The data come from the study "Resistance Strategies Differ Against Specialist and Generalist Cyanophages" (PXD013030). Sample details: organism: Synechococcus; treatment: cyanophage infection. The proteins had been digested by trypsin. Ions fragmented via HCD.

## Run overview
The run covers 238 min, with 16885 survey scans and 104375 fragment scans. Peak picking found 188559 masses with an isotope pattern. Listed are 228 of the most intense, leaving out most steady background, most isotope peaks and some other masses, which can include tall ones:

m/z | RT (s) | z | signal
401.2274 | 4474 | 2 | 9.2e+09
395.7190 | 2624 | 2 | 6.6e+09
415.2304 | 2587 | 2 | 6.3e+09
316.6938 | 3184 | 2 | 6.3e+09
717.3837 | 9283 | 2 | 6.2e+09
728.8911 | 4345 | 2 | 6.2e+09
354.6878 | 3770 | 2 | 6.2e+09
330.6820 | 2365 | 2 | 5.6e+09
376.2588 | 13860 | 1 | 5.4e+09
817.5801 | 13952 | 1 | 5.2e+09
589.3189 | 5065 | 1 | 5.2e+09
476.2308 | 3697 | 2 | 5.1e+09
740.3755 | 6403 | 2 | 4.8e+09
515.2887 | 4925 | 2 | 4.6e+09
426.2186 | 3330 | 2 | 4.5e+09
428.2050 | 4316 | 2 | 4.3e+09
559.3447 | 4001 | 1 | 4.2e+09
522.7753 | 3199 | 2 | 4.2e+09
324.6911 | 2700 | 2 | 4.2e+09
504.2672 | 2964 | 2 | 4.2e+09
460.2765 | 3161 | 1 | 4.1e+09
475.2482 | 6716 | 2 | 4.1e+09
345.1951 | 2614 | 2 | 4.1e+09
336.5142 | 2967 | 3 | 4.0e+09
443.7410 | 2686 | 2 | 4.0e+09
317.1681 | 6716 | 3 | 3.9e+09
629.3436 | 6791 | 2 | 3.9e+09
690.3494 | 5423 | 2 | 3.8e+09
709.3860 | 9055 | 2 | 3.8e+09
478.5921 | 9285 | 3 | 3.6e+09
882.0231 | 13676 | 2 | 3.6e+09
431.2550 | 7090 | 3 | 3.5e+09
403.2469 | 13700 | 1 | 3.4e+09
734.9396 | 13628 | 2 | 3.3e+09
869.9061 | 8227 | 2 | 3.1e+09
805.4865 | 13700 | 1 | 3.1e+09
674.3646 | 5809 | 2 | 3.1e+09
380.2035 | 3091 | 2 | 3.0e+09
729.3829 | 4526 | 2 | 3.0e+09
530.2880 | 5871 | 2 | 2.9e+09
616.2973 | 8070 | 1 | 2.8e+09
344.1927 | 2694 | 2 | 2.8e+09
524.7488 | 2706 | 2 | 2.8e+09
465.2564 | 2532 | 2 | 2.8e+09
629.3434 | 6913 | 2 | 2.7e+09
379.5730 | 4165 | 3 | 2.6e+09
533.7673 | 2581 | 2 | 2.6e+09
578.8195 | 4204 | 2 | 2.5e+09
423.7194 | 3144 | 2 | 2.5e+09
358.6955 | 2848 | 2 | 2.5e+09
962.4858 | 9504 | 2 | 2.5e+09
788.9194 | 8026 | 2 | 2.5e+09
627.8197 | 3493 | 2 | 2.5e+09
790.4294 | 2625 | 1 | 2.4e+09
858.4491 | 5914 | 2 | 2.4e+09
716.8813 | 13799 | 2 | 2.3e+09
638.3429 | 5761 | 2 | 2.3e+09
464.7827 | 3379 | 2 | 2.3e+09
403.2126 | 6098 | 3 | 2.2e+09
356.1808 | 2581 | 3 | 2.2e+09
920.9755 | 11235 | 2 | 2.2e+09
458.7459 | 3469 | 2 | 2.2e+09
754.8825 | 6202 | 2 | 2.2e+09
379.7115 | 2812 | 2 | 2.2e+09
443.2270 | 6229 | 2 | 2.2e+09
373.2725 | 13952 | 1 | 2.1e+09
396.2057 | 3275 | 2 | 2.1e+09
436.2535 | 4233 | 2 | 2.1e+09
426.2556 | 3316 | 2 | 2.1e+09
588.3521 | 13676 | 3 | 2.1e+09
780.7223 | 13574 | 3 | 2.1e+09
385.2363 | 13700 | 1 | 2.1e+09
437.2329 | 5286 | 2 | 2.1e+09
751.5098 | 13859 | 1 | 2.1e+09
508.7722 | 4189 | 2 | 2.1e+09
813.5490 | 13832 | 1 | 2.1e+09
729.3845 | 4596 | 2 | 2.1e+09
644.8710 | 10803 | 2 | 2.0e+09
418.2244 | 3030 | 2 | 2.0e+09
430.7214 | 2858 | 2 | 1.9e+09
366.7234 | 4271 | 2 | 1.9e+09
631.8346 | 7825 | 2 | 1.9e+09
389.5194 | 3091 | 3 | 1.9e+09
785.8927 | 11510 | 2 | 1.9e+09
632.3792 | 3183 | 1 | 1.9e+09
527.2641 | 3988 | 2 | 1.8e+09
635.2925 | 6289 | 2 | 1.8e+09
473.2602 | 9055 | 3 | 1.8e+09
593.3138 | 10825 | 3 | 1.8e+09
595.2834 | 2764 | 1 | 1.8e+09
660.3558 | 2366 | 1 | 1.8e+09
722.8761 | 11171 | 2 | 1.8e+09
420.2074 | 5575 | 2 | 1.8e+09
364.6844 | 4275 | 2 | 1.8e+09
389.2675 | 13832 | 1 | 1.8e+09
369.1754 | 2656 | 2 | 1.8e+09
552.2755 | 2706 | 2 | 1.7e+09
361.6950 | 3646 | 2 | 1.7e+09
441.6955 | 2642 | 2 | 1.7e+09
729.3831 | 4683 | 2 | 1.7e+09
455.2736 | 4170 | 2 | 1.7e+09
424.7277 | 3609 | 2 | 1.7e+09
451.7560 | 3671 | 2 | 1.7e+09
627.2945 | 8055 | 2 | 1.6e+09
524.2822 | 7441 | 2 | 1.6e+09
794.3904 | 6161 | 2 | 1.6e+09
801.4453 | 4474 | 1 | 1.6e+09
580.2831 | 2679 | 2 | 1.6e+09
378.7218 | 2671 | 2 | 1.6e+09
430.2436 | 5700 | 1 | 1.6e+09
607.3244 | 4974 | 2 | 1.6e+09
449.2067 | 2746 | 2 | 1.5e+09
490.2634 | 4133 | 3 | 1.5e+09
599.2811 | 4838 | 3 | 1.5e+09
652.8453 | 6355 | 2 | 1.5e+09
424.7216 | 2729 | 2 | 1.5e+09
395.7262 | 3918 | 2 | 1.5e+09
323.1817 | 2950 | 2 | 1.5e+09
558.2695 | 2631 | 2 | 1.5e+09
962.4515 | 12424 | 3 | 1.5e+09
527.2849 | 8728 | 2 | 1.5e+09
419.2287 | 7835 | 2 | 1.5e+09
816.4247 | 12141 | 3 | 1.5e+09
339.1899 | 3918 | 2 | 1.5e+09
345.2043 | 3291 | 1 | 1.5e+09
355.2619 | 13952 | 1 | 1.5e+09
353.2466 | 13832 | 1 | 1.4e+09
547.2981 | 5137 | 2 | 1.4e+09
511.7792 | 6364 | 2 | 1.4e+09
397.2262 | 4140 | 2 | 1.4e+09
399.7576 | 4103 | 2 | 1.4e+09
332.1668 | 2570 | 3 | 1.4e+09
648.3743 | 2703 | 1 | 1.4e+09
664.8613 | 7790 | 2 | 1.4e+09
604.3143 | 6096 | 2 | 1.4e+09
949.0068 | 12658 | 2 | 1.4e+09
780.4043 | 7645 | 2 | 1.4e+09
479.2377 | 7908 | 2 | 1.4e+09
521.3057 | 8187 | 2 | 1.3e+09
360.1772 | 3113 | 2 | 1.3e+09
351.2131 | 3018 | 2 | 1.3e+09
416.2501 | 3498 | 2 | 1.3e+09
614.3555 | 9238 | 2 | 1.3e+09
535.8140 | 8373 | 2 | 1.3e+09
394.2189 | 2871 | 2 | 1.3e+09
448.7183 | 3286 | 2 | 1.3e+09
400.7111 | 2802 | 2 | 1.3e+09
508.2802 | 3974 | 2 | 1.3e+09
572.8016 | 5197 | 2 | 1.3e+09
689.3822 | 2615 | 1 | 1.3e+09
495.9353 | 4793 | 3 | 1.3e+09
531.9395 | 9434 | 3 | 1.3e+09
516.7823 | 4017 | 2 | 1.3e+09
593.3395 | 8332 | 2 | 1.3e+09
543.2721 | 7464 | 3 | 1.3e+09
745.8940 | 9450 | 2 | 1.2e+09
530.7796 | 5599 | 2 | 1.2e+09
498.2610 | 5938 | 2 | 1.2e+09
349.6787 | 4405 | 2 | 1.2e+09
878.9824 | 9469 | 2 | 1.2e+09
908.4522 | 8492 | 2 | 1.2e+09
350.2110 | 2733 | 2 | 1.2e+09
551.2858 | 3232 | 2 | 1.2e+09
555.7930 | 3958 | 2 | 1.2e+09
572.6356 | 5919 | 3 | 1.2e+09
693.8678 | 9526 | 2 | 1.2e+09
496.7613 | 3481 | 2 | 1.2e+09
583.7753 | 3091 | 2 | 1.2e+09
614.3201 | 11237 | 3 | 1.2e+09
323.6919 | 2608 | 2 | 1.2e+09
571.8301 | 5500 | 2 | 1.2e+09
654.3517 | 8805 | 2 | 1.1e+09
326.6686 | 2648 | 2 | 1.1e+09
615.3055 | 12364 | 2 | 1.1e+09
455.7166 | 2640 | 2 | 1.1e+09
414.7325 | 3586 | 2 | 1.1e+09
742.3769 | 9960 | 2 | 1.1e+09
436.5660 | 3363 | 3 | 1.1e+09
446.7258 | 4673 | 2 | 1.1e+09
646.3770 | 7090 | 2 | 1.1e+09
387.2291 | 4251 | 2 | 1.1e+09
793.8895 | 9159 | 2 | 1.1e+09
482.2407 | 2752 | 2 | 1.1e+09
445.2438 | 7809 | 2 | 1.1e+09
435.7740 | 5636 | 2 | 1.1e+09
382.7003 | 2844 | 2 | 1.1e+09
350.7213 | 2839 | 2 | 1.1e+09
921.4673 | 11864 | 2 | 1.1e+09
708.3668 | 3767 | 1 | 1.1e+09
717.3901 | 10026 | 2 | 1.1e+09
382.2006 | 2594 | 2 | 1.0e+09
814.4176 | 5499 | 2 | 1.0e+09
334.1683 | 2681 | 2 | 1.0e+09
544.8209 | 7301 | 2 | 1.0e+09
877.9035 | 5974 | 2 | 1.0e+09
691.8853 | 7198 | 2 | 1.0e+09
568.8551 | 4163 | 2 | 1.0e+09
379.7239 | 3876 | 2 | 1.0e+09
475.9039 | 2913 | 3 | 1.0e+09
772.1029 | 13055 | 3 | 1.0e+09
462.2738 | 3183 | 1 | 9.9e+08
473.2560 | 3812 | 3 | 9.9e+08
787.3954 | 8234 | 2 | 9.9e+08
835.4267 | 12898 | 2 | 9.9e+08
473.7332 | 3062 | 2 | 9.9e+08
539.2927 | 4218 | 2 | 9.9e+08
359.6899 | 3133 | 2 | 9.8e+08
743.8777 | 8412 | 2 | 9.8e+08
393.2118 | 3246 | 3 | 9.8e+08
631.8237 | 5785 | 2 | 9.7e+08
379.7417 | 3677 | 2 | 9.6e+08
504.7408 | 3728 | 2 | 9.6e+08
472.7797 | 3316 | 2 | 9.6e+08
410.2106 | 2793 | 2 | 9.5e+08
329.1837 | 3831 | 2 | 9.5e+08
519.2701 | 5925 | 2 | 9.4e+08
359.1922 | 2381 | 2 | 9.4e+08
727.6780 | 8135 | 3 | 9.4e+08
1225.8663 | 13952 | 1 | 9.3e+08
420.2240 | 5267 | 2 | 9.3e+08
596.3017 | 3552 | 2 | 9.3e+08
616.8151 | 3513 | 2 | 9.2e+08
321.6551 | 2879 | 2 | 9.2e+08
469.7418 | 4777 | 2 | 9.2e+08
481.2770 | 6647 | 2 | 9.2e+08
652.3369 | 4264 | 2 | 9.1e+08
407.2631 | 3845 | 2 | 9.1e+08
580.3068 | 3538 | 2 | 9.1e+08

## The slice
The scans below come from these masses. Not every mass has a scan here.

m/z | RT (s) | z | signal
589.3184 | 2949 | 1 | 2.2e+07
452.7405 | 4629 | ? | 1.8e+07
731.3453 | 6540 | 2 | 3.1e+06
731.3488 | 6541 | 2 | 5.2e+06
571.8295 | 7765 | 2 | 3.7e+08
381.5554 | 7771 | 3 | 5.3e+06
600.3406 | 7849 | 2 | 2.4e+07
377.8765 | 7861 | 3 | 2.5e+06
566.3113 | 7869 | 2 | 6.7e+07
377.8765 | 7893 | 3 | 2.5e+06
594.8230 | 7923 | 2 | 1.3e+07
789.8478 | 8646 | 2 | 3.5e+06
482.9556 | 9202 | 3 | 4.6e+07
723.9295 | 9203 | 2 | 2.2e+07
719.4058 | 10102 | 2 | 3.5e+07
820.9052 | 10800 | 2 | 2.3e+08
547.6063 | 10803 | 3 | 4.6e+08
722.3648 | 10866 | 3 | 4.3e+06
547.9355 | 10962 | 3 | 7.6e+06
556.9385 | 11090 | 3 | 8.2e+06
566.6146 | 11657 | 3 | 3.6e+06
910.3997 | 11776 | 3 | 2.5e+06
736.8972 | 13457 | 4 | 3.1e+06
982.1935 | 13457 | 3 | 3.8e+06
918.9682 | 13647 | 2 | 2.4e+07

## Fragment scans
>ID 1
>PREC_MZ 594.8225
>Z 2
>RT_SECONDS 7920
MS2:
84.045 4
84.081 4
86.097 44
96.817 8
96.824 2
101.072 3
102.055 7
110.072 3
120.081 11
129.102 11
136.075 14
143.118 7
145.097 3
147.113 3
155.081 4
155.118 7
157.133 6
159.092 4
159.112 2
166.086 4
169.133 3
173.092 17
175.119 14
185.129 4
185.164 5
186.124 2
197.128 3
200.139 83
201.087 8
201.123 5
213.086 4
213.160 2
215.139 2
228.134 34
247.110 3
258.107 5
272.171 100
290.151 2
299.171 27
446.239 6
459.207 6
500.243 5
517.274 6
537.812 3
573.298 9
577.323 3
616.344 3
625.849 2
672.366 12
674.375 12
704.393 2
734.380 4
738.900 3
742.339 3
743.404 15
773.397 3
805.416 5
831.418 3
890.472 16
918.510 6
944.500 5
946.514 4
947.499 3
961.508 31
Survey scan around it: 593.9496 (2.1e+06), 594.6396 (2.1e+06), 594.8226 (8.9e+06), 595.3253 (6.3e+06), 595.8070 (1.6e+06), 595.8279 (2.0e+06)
Labelled peaks: 175.12 (y1+ +R), 272.17 (y2+ +P), 573.30 (y5+ +VSD), 672.37 (y6+ +V), 743.40 (y7+ +A), 890.47 (y8+ +F), 961.51 (y9+ +A), 228.13 (b2+ +(cam)-GI), 299.17 (b3+ +A), 446.24 (b4+ +F), 517.27 (b5+ +A), 616.34 (b6+ +V), 200.14 (a2+), 157.13 (int IA-CO), 185.13 (int IA), 213.09 (int DP), 290.15 (int AFA), 86.10 (L/I immonium), 120.08 (F immonium)
Sequence: (cam)-GIAFAVVSDPR
ID confidence: medium, 70%
Other candidates: something unlisted [very low, 30%]

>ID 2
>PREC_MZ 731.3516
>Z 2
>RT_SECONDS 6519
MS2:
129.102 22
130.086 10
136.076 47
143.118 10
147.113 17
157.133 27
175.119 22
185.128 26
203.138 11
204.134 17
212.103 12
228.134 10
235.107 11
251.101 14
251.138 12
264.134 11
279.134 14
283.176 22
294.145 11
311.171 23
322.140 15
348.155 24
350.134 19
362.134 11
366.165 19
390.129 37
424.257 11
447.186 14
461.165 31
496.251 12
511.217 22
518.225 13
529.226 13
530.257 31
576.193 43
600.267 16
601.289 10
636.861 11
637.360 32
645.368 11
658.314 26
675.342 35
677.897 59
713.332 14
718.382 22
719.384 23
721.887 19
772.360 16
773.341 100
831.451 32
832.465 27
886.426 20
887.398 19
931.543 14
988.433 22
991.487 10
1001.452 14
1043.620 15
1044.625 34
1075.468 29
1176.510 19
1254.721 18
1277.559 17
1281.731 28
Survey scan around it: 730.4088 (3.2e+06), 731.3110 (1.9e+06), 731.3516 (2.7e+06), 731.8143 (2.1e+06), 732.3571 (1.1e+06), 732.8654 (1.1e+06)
Labelled peaks: 175.12 (y1+ +R), 496.25 (y4+ +GTY), 772.36 (y6+ +FE), 988.43 (y8+ +TD), 1075.47 (y9+ +S), 1176.51 (y10+ +T), 1277.56 (y11+ +T), 185.13 (b2+ +AL), 157.13 (a2+), 136.08 (Y immonium)
Sequence: ALTTSTDFEGTYR
ID confidence: fairly high, 90%

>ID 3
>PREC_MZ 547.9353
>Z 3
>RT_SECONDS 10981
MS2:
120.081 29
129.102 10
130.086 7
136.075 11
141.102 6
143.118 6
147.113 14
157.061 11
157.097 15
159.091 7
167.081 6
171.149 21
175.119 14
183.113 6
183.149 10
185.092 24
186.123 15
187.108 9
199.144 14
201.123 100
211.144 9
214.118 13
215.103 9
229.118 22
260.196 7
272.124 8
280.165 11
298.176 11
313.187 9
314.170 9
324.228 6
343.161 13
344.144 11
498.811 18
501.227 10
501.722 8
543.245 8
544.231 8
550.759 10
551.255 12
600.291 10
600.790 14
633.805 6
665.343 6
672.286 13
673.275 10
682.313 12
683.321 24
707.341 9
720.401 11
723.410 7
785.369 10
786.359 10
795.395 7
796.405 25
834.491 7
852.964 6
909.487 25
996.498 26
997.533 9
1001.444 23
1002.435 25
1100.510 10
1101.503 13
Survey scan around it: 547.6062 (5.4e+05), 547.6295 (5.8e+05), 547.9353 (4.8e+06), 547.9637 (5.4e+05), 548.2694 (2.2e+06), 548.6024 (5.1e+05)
Labelled peaks: 175.12 (y1+ +R), 543.25 (y4+ +AC(cam)H), 272.12 (y4++), 672.29 (y5+ +E), 785.37 (y6+ +L), 1001.44 (y8+ +SE), 501.23 (y8++), 1100.51 (y9+ +V), 550.76 (y9++), 600.29 (y10++ +V), 707.34 (y12++ +N(deam)V), 229.12 (b2+ +DL), 344.14 (b3+ +N(deam)), 201.12 (a2+), 314.17 (int N(deam)VV), 551.26 (y9++ iso1), 600.79 (y10++ iso1)
Sequence: DLN(deam)VVVSELEAC(cam)HR
ID confidence: fairly high, 85%
Other candidates: something unlisted [very low, 15%]

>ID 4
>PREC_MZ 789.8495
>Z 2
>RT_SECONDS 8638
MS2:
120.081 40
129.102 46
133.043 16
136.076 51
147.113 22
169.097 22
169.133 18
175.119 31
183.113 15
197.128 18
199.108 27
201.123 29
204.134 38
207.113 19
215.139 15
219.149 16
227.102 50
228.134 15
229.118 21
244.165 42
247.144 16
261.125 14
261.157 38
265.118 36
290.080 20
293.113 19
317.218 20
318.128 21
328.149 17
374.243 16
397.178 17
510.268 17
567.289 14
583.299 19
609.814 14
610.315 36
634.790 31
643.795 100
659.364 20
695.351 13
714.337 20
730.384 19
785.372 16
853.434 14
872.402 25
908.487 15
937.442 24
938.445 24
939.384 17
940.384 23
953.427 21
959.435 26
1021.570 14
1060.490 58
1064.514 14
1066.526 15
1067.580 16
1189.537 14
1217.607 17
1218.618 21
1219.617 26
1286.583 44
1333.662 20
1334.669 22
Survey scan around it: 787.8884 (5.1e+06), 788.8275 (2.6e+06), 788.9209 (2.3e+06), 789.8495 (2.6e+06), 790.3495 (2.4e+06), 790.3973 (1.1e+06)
Labelled peaks: 175.12 (y1+ +R), 583.30 (y5+), 714.34 (y6+ +M), 785.37 (y7+ +A), 872.40 (y8+ +S), 959.44 (y9+ +S), 1060.49 (y10+ +T), 1189.54 (y11+ +E), 1286.58 (y12+ +P), 643.80 (y12++), 293.11 (b2+ +YE), 634.79 (y12-H2O++), 265.12 (a2+), 318.13 (int ETS), 328.15 (int PET), 120.08 (F immonium), 136.08 (Y immonium)
Sequence: YEPETSSAMGFGFR
ID confidence: high, 99%

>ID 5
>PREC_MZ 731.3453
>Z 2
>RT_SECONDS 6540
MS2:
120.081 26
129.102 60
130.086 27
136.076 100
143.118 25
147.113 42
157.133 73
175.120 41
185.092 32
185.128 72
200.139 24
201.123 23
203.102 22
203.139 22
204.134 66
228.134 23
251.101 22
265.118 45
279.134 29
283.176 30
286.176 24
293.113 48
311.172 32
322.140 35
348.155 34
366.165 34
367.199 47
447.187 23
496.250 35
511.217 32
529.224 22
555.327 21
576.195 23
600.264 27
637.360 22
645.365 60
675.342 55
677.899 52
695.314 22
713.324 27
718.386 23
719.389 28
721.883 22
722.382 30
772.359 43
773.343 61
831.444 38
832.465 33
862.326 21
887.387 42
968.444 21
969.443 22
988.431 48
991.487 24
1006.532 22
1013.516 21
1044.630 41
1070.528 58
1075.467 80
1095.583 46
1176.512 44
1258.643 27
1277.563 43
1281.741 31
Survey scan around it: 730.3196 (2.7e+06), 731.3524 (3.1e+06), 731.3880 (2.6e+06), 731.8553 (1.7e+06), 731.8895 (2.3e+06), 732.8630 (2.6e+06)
The same precursor as scan 2 and at about the same time. The peaks in common include that scan's b2+, y1+, y4+, y6+, y8+, y9+, y10+ and y11+.
Labelled peaks: 175.12 (y1+ +R), 496.25 (y4+ +GTY), 772.36 (y6+ +FE), 887.39 (y7+ +D), 988.43 (y8+ +T), 1075.47 (y9+ +S), 1176.51 (y10+ +T), 1277.56 (y11+ +T), 185.13 (b2+ +AL), 286.18 (b3+ +T), 157.13 (a2+), 322.14 (int GTY), 120.08 (F immonium), 136.08 (Y immonium)
Sequence: ALTTSTDFEGTYR
ID confidence: high, 99%

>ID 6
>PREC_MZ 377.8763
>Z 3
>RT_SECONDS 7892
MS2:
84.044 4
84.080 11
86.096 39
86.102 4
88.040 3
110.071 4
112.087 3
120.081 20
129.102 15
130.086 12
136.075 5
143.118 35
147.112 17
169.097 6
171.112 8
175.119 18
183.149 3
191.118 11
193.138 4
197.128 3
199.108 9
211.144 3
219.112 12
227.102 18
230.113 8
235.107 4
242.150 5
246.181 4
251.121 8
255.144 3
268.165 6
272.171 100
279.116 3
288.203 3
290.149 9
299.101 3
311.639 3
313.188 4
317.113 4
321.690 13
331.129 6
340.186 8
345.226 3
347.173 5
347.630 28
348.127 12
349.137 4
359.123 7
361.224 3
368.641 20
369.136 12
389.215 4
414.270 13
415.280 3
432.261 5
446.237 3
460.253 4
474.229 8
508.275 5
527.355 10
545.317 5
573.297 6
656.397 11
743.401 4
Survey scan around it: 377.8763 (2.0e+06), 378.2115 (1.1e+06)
Labelled peaks: 175.12 (y1+ +R), 272.17 (y2+ +P), 474.23 (y4+ +SD), 573.30 (y5+ +V), 743.40 (y7+ +AV), 171.11 (b2+ +GI), 242.15 (b3+ +A), 389.22 (b4+ +F), 460.25 (b5+ +A), 255.14 (y2-NH3+), 143.12 (a2+), 361.22 (a4+), 432.26 (a5+), 191.12 (int AF-CO), 219.11 (int AF), 290.15 (int AFA), 86.10 (L/I immonium), 88.04 (D immonium), 112.09 (R-NH3 immonium), 120.08 (F immonium)
Sequence: GIAFAVVSDPR
ID confidence: high, 99%

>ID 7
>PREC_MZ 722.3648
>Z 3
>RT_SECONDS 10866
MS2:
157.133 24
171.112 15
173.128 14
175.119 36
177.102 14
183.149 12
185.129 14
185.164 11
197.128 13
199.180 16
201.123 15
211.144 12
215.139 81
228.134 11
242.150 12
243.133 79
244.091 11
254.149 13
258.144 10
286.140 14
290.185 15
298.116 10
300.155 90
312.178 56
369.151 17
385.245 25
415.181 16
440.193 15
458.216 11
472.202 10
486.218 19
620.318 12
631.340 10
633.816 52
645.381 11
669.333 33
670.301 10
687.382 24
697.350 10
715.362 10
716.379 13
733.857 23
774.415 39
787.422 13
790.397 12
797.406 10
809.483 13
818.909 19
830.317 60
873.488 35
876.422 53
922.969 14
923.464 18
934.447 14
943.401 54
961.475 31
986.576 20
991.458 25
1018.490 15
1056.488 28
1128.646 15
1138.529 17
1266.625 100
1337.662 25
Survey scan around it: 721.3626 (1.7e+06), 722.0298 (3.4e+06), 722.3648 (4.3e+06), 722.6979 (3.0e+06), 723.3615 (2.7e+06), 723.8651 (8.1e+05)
Labelled peaks: 175.12 (y1+ +R), 312.18 (y2+ +H), 830.32 (y6+), 943.40 (y7+ +I), 472.20 (y7++), 1056.49 (y8+ +L), 1266.63 (y10+ +PL), 633.82 (y10++), 1337.66 (y11+ +A), 669.33 (y11++), 733.86 (y12++ +E), 790.40 (y13++ +L), 818.91 (y14++ +G), 876.42 (y15++ +N(deam)), 961.48 (y17++ +GL), 243.13 (b2+ +LE), 300.16 (b3+ +G), 215.14 (a2+), 171.11 (int GL), 183.15 (int PL-CO), 211.14 (int PL), 244.09 (int NE), 286.14 (int GLN(deam)), 415.18 (int EGLN(deam))
Sequence: LEGLN(deam)GLEAPLLIC(cam)NEDHR at M+1
ID confidence: fairly high, 90%

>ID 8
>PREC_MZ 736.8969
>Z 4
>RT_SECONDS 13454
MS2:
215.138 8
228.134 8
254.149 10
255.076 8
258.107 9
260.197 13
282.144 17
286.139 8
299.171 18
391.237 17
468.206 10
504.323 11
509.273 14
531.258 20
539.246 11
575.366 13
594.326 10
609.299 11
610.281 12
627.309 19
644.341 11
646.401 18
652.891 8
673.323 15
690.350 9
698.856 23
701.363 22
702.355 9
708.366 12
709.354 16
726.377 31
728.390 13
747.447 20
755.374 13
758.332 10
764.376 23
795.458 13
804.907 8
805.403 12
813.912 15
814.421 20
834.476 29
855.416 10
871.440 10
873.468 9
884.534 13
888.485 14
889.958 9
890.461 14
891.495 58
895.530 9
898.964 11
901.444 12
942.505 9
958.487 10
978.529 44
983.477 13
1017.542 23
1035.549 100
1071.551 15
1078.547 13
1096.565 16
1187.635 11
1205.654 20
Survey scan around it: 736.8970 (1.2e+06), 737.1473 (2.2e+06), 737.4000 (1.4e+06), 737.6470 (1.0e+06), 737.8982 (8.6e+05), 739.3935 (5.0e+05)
Labelled peaks: 260.20 (y2+ +IK), 391.24 (y3+ +M), 504.32 (y4+ +L), 646.40 (y6+ +AA), 747.45 (y7+ +T), 834.48 (y8+ +S), 891.50 (y9+ +G), 978.53 (y10+ +S), 1035.55 (y11+ +G), 1205.65 (y13+ +GL), 299.17 (b3+ +QAV), 627.31 (b7+), 726.38 (b8+ +V), 855.42 (b9+ +E), 983.48 (b10+ +Q), 1096.57 (b11+ +I), 698.86 (b14++ +KDG), 764.38 (b15++ +M), 813.91 (b16++ +V), 898.96 (b18++ +LG), 1017.54 (y11-H2O+), 509.27 (y11-H2O++), 1187.64 (y13-H2O+), 594.33 (y13-H2O++), 282.14 (b3-NH3+), 468.21 (b5-NH3+), 539.25 (b6-NH3+), 609.30 (b7-H2O+), 610.28 (b7-NH3+), 708.37 (b8-H2O+), 709.35 (b8-NH3+), 1078.55 (b11-H2O+), 690.35 (b14-NH3++), 755.37 (b15-H2O++), 804.91 (b16-H2O++), 805.40 (b16-NH3++), 889.96 (b18-H2O++), 228.13 (int GLG), 258.11 (int EQ), 286.14 (int VAD), 814.42 (b16++ iso1), 890.46 (b18-H2O++ iso1)
Sequence: QAVADAAVEQIKDGMVLGLGSGSTAALMIK
ID confidence: fairly high, 90%

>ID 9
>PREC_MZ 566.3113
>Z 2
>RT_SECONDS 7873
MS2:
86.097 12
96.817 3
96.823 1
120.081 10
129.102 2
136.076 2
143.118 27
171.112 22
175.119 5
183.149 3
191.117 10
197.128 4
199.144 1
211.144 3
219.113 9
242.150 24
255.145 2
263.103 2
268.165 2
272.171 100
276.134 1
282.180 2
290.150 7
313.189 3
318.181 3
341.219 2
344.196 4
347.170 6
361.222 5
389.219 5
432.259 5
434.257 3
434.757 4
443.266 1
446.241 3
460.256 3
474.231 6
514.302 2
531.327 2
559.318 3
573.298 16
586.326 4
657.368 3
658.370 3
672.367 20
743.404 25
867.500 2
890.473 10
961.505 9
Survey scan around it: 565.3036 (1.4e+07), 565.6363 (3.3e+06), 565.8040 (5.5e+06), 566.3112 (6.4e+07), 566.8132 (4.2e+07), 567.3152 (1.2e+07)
Same neutral mass as scan 6, in a different charge state and at about the same time. The peaks in common include scan 6's b3+, b4+, b5+, y1+, y2+, y4+, y5+ and y7+.
Labelled peaks: 175.12 (y1+ +R), 272.17 (y2+ +P), 474.23 (y4+ +SD), 573.30 (y5+ +V), 672.37 (y6+ +V), 743.40 (y7+ +A), 890.47 (y8+ +F), 961.51 (y9+ +A), 171.11 (b2+ +GI), 242.15 (b3+ +A), 389.22 (b4+ +F), 460.26 (b5+ +A), 559.32 (b6+ +V), 255.15 (y2-NH3+), 143.12 (a2+), 361.22 (a4+), 432.26 (a5+), 531.33 (a6+), 191.12 (int AF-CO), 199.14 (int VV), 219.11 (int AF), 290.15 (int AFA), 318.18 (int FAV), 86.10 (L/I immonium), 120.08 (F immonium)
Sequence: GIAFAVVSDPR
ID confidence: high, 99%

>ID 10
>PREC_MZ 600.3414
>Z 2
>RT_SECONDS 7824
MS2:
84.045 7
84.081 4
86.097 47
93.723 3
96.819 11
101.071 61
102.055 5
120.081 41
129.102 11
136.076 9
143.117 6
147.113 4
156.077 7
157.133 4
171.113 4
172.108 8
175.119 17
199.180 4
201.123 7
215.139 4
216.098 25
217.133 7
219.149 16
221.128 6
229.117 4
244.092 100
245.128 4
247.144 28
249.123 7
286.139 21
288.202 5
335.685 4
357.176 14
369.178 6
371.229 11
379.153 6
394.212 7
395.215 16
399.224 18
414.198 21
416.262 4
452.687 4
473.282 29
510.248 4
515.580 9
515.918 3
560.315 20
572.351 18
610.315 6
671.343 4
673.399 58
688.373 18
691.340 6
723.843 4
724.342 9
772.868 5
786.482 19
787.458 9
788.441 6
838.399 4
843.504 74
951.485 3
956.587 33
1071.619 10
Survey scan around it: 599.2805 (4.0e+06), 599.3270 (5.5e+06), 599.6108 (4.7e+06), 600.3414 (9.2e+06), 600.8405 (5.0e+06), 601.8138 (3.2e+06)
Labelled peaks: 175.12 (y1+ +R), 288.20 (y2+ +I), 416.26 (y3+ +Q), 473.28 (y4+ +G), 572.35 (y5+ +V), 673.40 (y6+ +T), 786.48 (y7+ +L), 843.50 (y8+ +G), 956.59 (y9+ +L), 1071.62 (y10+ +D), 244.09 (b2+ +(cam)-AD), 357.18 (b3+ +L), 414.20 (b4+ +G), 610.32 (b6-H2O+), 101.07 (a1+), 216.10 (a2+), 143.12 (int LG-CO), 171.11 (int LG), 201.12 (int TV), 215.14 (int LT), 229.12 (int DL), 286.14 (int DLG), 371.23 (int GLTV), 399.22 (int DLGL), 84.05 (Q-NH3 immonium), 86.10 (L/I immonium)
Sequence: (cam)-ADLGLTVGQIR
ID confidence: fairly high, 85%
Other candidates: something unlisted [very low, 15%]

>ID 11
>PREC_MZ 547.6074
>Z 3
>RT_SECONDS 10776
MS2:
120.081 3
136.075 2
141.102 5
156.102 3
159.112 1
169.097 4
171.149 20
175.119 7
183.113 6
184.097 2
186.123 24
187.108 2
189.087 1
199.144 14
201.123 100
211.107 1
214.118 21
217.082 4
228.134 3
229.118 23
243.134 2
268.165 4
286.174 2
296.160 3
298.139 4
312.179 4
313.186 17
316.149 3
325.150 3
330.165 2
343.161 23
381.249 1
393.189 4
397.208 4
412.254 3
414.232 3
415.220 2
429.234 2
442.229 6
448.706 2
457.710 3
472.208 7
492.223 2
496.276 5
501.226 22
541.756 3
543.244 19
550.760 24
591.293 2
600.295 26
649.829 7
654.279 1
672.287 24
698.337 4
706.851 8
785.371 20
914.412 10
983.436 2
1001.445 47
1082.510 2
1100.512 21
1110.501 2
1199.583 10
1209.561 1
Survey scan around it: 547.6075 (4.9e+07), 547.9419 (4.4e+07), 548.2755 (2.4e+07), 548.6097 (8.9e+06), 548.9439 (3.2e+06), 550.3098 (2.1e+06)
Compared with scan 3, this peptide measures about 0.98 Da lighter. The peaks in common include that scan's y4+, y5+, y6+, y8+, y8++, y9+, y9++ and y10++. Shifted by that mass, divided by the ion's charge: scan 3's b3+ to 343.16, y12++ to 706.85.
Labelled peaks: 175.12 (y1+ +R), 312.18 (y2+ +H), 472.21 (y3+ +C(cam)), 543.24 (y4+ +A), 672.29 (y5+ +E), 785.37 (y6+ +L), 393.19 (y6++), 914.41 (y7+ +E), 457.71 (y7++), 1001.45 (y8+ +S), 501.23 (y8++), 1100.51 (y9+ +V), 550.76 (y9++), 1199.58 (y10+ +V), 600.30 (y10++), 649.83 (y11++ +V), 706.85 (y12++ +N), 229.12 (b2+ +DL), 343.16 (b3+ +N), 442.23 (b4+ +V), 654.28 (y5-H2O+), 448.71 (y7-H2O++), 983.44 (y8-H2O+), 492.22 (y8-H2O++), 1082.51 (y9-H2O+), 541.76 (y9-H2O++), 591.29 (y10-H2O++), 698.34 (y12-NH3++), 211.11 (b2-H2O+), 325.15 (b3-H2O+), 201.12 (a2+), 414.23 (a4+), 159.11 (int VS-CO), 169.10 (int VS-H2O), 171.15 (int VV-CO), 186.12 (int NV-CO), 187.11 (int VS), 189.09 (int SE-CO), 199.14 (int VV), 214.12 (int NV), 217.08 (int SE), 228.13 (int LN), 243.13 (int EL), 268.17 (int VVS-H2O), 286.17 (int VVS), 298.14 (int VSE-H2O), 313.19 (int NVV), 316.15 (int VSE), 330.17 (int SEL), 412.25 (int NVVV), 415.22 (int VVSE), 429.23 (int VSEL)
Sequence: DLNVVVSELEAC(cam)HR
ID confidence: high, 99%

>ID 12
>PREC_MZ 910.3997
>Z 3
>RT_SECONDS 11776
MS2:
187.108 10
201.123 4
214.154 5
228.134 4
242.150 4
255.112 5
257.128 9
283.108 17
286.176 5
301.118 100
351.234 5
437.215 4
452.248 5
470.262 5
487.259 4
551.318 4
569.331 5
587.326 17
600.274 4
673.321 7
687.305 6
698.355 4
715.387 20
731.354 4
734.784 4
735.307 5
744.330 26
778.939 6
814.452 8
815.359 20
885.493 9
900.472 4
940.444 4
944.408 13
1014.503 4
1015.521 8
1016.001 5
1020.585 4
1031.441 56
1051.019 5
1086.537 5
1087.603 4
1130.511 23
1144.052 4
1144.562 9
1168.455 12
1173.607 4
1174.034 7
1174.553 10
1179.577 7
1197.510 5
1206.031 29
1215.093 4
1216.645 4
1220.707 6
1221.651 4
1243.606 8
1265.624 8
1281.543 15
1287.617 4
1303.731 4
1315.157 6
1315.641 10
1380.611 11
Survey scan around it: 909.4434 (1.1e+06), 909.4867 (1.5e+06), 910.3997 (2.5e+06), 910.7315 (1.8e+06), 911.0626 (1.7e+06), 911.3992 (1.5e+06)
Labelled peaks: none
Sequence: unassigned

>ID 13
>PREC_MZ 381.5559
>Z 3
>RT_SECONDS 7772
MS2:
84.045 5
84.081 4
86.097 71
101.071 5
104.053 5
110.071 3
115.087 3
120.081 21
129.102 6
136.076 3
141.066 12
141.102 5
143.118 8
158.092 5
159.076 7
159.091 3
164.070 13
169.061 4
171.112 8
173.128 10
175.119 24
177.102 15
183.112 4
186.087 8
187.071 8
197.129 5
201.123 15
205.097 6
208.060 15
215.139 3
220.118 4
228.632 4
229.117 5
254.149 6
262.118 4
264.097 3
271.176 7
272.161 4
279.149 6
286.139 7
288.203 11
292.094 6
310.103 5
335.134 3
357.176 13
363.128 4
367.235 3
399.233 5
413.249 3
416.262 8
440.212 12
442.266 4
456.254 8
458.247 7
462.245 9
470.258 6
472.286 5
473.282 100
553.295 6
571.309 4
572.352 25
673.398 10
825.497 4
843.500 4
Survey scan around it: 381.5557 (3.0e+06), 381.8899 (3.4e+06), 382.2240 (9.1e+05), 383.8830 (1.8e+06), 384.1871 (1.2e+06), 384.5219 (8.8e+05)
Against scan 10, the neutral mass is about 57.02 Da lighter. Shared peaks include scan 10's y1+, y2+, y3+, y4+, y5+, y6+ and y8+. Moved by the same mass: scan 10's b2+ to 187.07, b4+ to 357.18.
Labelled peaks: 175.12 (y1+ +R), 288.20 (y2+ +I), 416.26 (y3+ +Q), 473.28 (y4+ +G), 572.35 (y5+ +V), 673.40 (y6+ +T), 843.50 (y8+ +GL), 187.07 (b2+ +AD), 357.18 (b4+ +LG), 470.26 (b5+ +L), 571.31 (b6+ +T), 158.09 (y1-NH3+), 271.18 (y2-NH3+), 399.23 (y3-NH3+), 456.25 (y4-NH3+), 228.63 (y4-NH3++), 825.50 (y8-H2O+), 413.25 (y8-H2O++), 169.06 (b2-H2O+), 553.30 (b6-H2O+), 159.08 (a2+), 272.16 (a3+), 442.27 (a5+), 143.12 (int LG-CO), 171.11 (int LG), 173.13 (int TV-CO), 183.11 (int TV-H2O), 186.09 (int GQ), 197.13 (int LT-H2O), 201.12 (int TV), 215.14 (int LT), 229.12 (int DL), 286.14 (int DLG), 84.05 (Q-NH3 immonium), 86.10 (L/I immonium), 101.07 (Q immonium)
Sequence: ADLGLTVGQIR
ID confidence: high, 99%

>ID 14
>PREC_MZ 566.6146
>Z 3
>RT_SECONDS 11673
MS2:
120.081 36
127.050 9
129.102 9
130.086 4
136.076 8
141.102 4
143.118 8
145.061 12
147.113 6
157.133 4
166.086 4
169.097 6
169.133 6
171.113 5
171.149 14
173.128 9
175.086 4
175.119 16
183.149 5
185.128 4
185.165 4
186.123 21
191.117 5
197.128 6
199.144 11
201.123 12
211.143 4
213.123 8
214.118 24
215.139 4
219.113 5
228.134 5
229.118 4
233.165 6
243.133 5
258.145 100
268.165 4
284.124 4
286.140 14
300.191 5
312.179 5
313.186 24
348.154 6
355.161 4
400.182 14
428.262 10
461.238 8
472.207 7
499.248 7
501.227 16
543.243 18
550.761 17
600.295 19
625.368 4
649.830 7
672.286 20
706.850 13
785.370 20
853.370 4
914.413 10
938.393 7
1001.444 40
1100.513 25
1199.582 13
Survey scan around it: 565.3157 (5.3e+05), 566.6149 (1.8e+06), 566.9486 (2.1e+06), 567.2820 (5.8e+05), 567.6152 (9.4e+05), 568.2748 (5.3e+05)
Compared with scan 11, this peptide measures about 57.02 Da heavier. Shared peaks include that scan's y8+, y8++, y9+, y9++, y10+, y10++, y11++ and y12++. Shifted by that mass: scan 11's b2+ to 286.14, b3+ to 400.18, b4+ to 499.25.
Labelled peaks: 175.12 (y1+ +R), 312.18 (y2+ +H), 472.21 (y3+ +C(cam)), 543.24 (y4+ +A), 672.29 (y5+ +E), 785.37 (y6+ +L), 914.41 (y7+ +E), 1001.44 (y8+ +S), 501.23 (y8++), 1100.51 (y9+ +V), 550.76 (y9++), 1199.58 (y10+ +V), 600.30 (y10++), 649.83 (y11++ +V), 706.85 (y12++ +N), 286.14 (b2+ +(cam)-DL), 400.18 (b3+ +N), 499.25 (b4+ +V), 145.06 (a1+), 258.15 (a2+), 171.15 (int VV-CO), 186.12 (int NV-CO), 199.14 (int VV), 214.12 (int NV), 215.14 (int EL-CO), 228.13 (int LN), 243.13 (int EL), 313.19 (int NVV)
Sequence: (cam)-DLNVVVSELEAC(cam)HR
ID confidence: low, 55%
Other candidates: D(cam)LNVVVSELEAC(cam)HR [very low, 15%]; something unlisted [very low, 30%]

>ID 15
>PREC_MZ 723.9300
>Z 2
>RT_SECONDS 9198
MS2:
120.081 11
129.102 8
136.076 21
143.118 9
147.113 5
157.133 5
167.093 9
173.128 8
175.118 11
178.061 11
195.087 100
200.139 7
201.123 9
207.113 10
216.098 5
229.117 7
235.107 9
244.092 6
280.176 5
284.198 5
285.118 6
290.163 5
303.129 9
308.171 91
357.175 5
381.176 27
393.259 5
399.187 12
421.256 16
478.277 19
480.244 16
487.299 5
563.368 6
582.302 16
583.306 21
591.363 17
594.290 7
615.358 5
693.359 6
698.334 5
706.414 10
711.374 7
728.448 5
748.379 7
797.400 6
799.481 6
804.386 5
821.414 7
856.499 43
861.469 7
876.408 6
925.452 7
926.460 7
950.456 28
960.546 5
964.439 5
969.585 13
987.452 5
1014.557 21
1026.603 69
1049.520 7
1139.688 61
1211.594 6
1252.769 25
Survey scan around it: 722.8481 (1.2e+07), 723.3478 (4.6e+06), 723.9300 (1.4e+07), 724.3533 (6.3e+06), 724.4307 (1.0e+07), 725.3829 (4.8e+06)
Labelled peaks: 175.12 (y1+ +R), 487.30 (y5+), 615.36 (y6+ +Q), 728.45 (y7+ +I), 799.48 (y8+ +A), 856.50 (y9+ +G), 969.59 (y10+ +I), 1026.60 (y11+ +G), 1139.69 (y12+ +I), 1252.77 (y13+ +I), 195.09 (b2+ +GH), 308.17 (b3+ +I), 421.26 (b4+ +I), 478.28 (b5+ +G), 591.36 (b6+ +I), 290.16 (b3-H2O+), 167.09 (a2+), 280.18 (a3+), 393.26 (a4+), 563.37 (a6+), 284.20 (int IIG)
Sequence: GHIIGIGAIQGLAAR
ID confidence: high, 99%

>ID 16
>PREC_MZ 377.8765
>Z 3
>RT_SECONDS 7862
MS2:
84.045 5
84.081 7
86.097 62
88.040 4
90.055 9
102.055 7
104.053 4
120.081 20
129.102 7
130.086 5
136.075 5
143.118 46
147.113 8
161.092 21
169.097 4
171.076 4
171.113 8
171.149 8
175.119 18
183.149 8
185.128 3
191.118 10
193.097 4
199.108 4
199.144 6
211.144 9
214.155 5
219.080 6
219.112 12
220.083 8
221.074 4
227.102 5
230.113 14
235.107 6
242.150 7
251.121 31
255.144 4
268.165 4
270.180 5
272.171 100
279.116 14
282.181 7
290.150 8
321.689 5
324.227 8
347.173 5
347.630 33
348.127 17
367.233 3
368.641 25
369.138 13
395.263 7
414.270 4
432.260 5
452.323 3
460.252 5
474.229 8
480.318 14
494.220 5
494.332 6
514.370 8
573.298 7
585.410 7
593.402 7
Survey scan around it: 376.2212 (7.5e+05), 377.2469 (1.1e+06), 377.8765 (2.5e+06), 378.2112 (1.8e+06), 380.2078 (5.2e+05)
The same neutral mass as scan 9, at another charge and at about the same time. The peaks in common include scan 9's b2+, b3+, b5+, y1+, y2+, y4+ and y5+.
Labelled peaks: 175.12 (y1+ +R), 272.17 (y2+ +P), 474.23 (y4+ +SD), 573.30 (y5+ +V), 171.11 (b2+ +GI), 242.15 (b3+ +A), 460.25 (b5+ +FA), 255.14 (y2-NH3+), 143.12 (a2+), 214.16 (a3+), 432.26 (a5+), 270.18 (int AVV), 290.15 (int AFA), 86.10 (L/I immonium), 88.04 (D immonium), 120.08 (F immonium)
Sequence: GIAFAVVSDPR
ID confidence: high, 99%

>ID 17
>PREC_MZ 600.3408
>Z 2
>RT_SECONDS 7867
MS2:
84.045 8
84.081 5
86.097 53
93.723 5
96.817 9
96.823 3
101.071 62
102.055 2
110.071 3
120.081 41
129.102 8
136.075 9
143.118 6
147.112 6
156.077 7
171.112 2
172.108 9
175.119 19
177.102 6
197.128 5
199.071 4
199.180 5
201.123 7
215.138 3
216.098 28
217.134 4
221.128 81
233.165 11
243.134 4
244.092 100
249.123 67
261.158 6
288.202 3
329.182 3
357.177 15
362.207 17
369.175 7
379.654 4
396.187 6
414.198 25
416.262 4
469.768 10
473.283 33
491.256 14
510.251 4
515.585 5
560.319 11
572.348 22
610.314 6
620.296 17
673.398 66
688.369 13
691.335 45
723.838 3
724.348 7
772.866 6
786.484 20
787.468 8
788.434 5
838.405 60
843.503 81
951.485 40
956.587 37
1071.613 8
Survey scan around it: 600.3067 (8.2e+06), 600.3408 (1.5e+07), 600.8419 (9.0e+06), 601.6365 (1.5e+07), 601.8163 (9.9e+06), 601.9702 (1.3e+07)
The same precursor as scan 10. The peaks in common include scan 10's y3+, y4+, y5+, y6+, y7+, y8+, y9+ and y10+.
Labelled peaks: 175.12 (y1+ +R), 288.20 (y2+ +I), 416.26 (y3+ +Q), 473.28 (y4+ +G), 572.35 (y5+ +V), 673.40 (y6+ +T), 786.48 (y7+ +L), 843.50 (y8+ +G), 956.59 (y9+ +L), 1071.61 (y10+ +D), 244.09 (b2+ +(cam)-AD), 357.18 (b3+ +L), 414.20 (b4+ +G), 396.19 (b4-H2O+), 610.31 (b6-H2O+), 101.07 (a1+), 216.10 (a2+), 329.18 (a3+), 143.12 (int LG-CO), 171.11 (int LG), 197.13 (int LT-H2O), 201.12 (int TV), 215.14 (int LT), 84.05 (Q-NH3 immonium), 86.10 (L/I immonium)
Sequence: (cam)-ADLGLTVGQIR
ID confidence: medium, 80%
Other candidates: something unlisted [very low, 20%]

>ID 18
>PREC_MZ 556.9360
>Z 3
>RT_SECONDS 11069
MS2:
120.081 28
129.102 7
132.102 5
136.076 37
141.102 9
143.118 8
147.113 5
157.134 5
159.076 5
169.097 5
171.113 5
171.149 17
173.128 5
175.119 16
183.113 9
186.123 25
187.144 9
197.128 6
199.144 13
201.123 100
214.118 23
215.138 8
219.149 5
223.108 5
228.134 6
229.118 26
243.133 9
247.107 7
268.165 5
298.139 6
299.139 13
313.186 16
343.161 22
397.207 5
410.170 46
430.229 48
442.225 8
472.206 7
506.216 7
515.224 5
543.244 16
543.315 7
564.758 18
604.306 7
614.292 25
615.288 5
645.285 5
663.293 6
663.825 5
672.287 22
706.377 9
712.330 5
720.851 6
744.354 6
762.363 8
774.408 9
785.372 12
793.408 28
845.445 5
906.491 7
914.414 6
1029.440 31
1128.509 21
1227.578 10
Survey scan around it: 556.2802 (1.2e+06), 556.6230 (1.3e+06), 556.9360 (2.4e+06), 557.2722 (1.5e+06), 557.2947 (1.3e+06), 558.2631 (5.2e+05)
Against scan 11, this peptide measures about 27.99 Da heavier. Shared peaks include that scan's b3+, b4+, y1+, y3+, y4+, y5+, y6+ and y7+. Moved by the same mass, divided by the ion's charge: that scan's y8+ to 1029.44, y8++ to 515.22, y9+ to 1128.51, y9++ to 564.76, y10+ to 1227.58.
Labelled peaks: 175.12 (y1+ +R), 472.21 (y3+ +C(cam)H), 543.24 (y4+ +A), 672.29 (y5+ +E), 785.37 (y6+ +L), 914.41 (y7+ +E), 1029.44 (y8+ +S(fo)), 515.22 (y8++), 1128.51 (y9+ +V), 564.76 (y9++), 1227.58 (y10+ +V), 614.29 (y10++), 663.83 (y11++ +V), 720.85 (y12++ +N), 229.12 (b2+ +DL), 343.16 (b3+ +N), 442.23 (b4+ +V), 506.22 (y8-H2O++), 712.33 (y12-NH3++), 201.12 (a2+), 171.15 (int VV-CO), 186.12 (int NV-CO), 199.14 (int VV), 214.12 (int NV), 215.14 (int EL-CO), 228.13 (int LN), 243.13 (int EL), 313.19 (int NVV)
Sequence: DLNVVVS(fo)ELEAC(cam)HR
ID confidence: fairly high, 90%

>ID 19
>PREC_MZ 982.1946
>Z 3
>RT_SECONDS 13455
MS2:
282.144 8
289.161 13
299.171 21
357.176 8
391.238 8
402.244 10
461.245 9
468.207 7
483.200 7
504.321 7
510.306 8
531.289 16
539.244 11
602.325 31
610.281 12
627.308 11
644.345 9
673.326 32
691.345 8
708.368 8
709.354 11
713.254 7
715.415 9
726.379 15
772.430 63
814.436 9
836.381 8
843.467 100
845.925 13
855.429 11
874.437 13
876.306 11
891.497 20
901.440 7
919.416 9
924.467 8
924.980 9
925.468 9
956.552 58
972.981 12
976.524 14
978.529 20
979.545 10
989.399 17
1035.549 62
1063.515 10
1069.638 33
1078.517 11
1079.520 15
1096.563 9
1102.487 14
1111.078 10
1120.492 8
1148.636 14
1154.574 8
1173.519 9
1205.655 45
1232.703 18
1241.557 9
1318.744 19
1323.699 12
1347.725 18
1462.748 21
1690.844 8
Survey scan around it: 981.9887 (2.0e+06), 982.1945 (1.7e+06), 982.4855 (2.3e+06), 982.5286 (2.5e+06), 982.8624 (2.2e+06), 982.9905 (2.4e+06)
Same neutral mass as scan 8, at another charge and at about the same time. Recurring here: that scan's b8+, b11+, y3+, y4+, y9+, y10+, y11+ and y13+.
Labelled peaks: 391.24 (y3+ +MIK), 504.32 (y4+ +L), 891.50 (y9+), 978.53 (y10+ +S), 1035.55 (y11+ +G), 1148.64 (y12+ +L), 1205.66 (y13+ +G), 1318.74 (y14+ +L), 1323.70 (y27++), 299.17 (b3+ +QAV), 627.31 (b7+), 726.38 (b8+ +V), 1096.56 (b11+ +EQI), 282.14 (b3-NH3+), 468.21 (b5-NH3+), 539.24 (b6-NH3+), 610.28 (b7-NH3+), 708.37 (b8-H2O+), 709.35 (b8-NH3+), 357.18 (int VEQ)
Sequence: QAVADAAVEQIKDGMVLGLGSGSTAALMIK
ID confidence: fairly high, 90%

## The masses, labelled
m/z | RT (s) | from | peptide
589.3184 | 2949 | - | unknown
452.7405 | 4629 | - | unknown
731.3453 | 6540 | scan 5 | ALTTSTDFEGTYR
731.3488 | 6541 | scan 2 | ALTTSTDFEGTYR
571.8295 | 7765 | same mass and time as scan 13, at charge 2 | ADLGLTVGQIR
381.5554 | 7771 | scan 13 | ADLGLTVGQIR
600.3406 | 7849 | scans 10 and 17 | (cam)-ADLGLTVGQIR
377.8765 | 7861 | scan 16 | GIAFAVVSDPR
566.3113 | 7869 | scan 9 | GIAFAVVSDPR
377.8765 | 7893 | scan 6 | GIAFAVVSDPR
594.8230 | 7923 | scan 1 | (cam)-GIAFAVVSDPR (uncertain)
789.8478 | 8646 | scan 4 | YEPETSSAMGFGFR
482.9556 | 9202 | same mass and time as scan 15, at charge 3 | GHIIGIGAIQGLAAR
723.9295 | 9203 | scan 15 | GHIIGIGAIQGLAAR
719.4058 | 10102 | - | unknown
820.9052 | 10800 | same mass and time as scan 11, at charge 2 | DLNVVVSELEAC(cam)HR
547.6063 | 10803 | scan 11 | DLNVVVSELEAC(cam)HR
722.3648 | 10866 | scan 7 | LEGLN(deam)GLEAPLLIC(cam)NEDHR at M+1
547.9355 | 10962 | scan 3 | DLN(deam)VVVSELEAC(cam)HR
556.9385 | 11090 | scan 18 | DLNVVVS(fo)ELEAC(cam)HR
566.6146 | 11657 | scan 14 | (cam)-DLNVVVSELEAC(cam)HR (uncertain)
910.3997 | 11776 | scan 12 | unknown
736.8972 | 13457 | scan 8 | QAVADAAVEQIKDGMVLGLGSGSTAALMIK
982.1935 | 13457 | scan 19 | QAVADAAVEQIKDGMVLGLGSGSTAALMIK
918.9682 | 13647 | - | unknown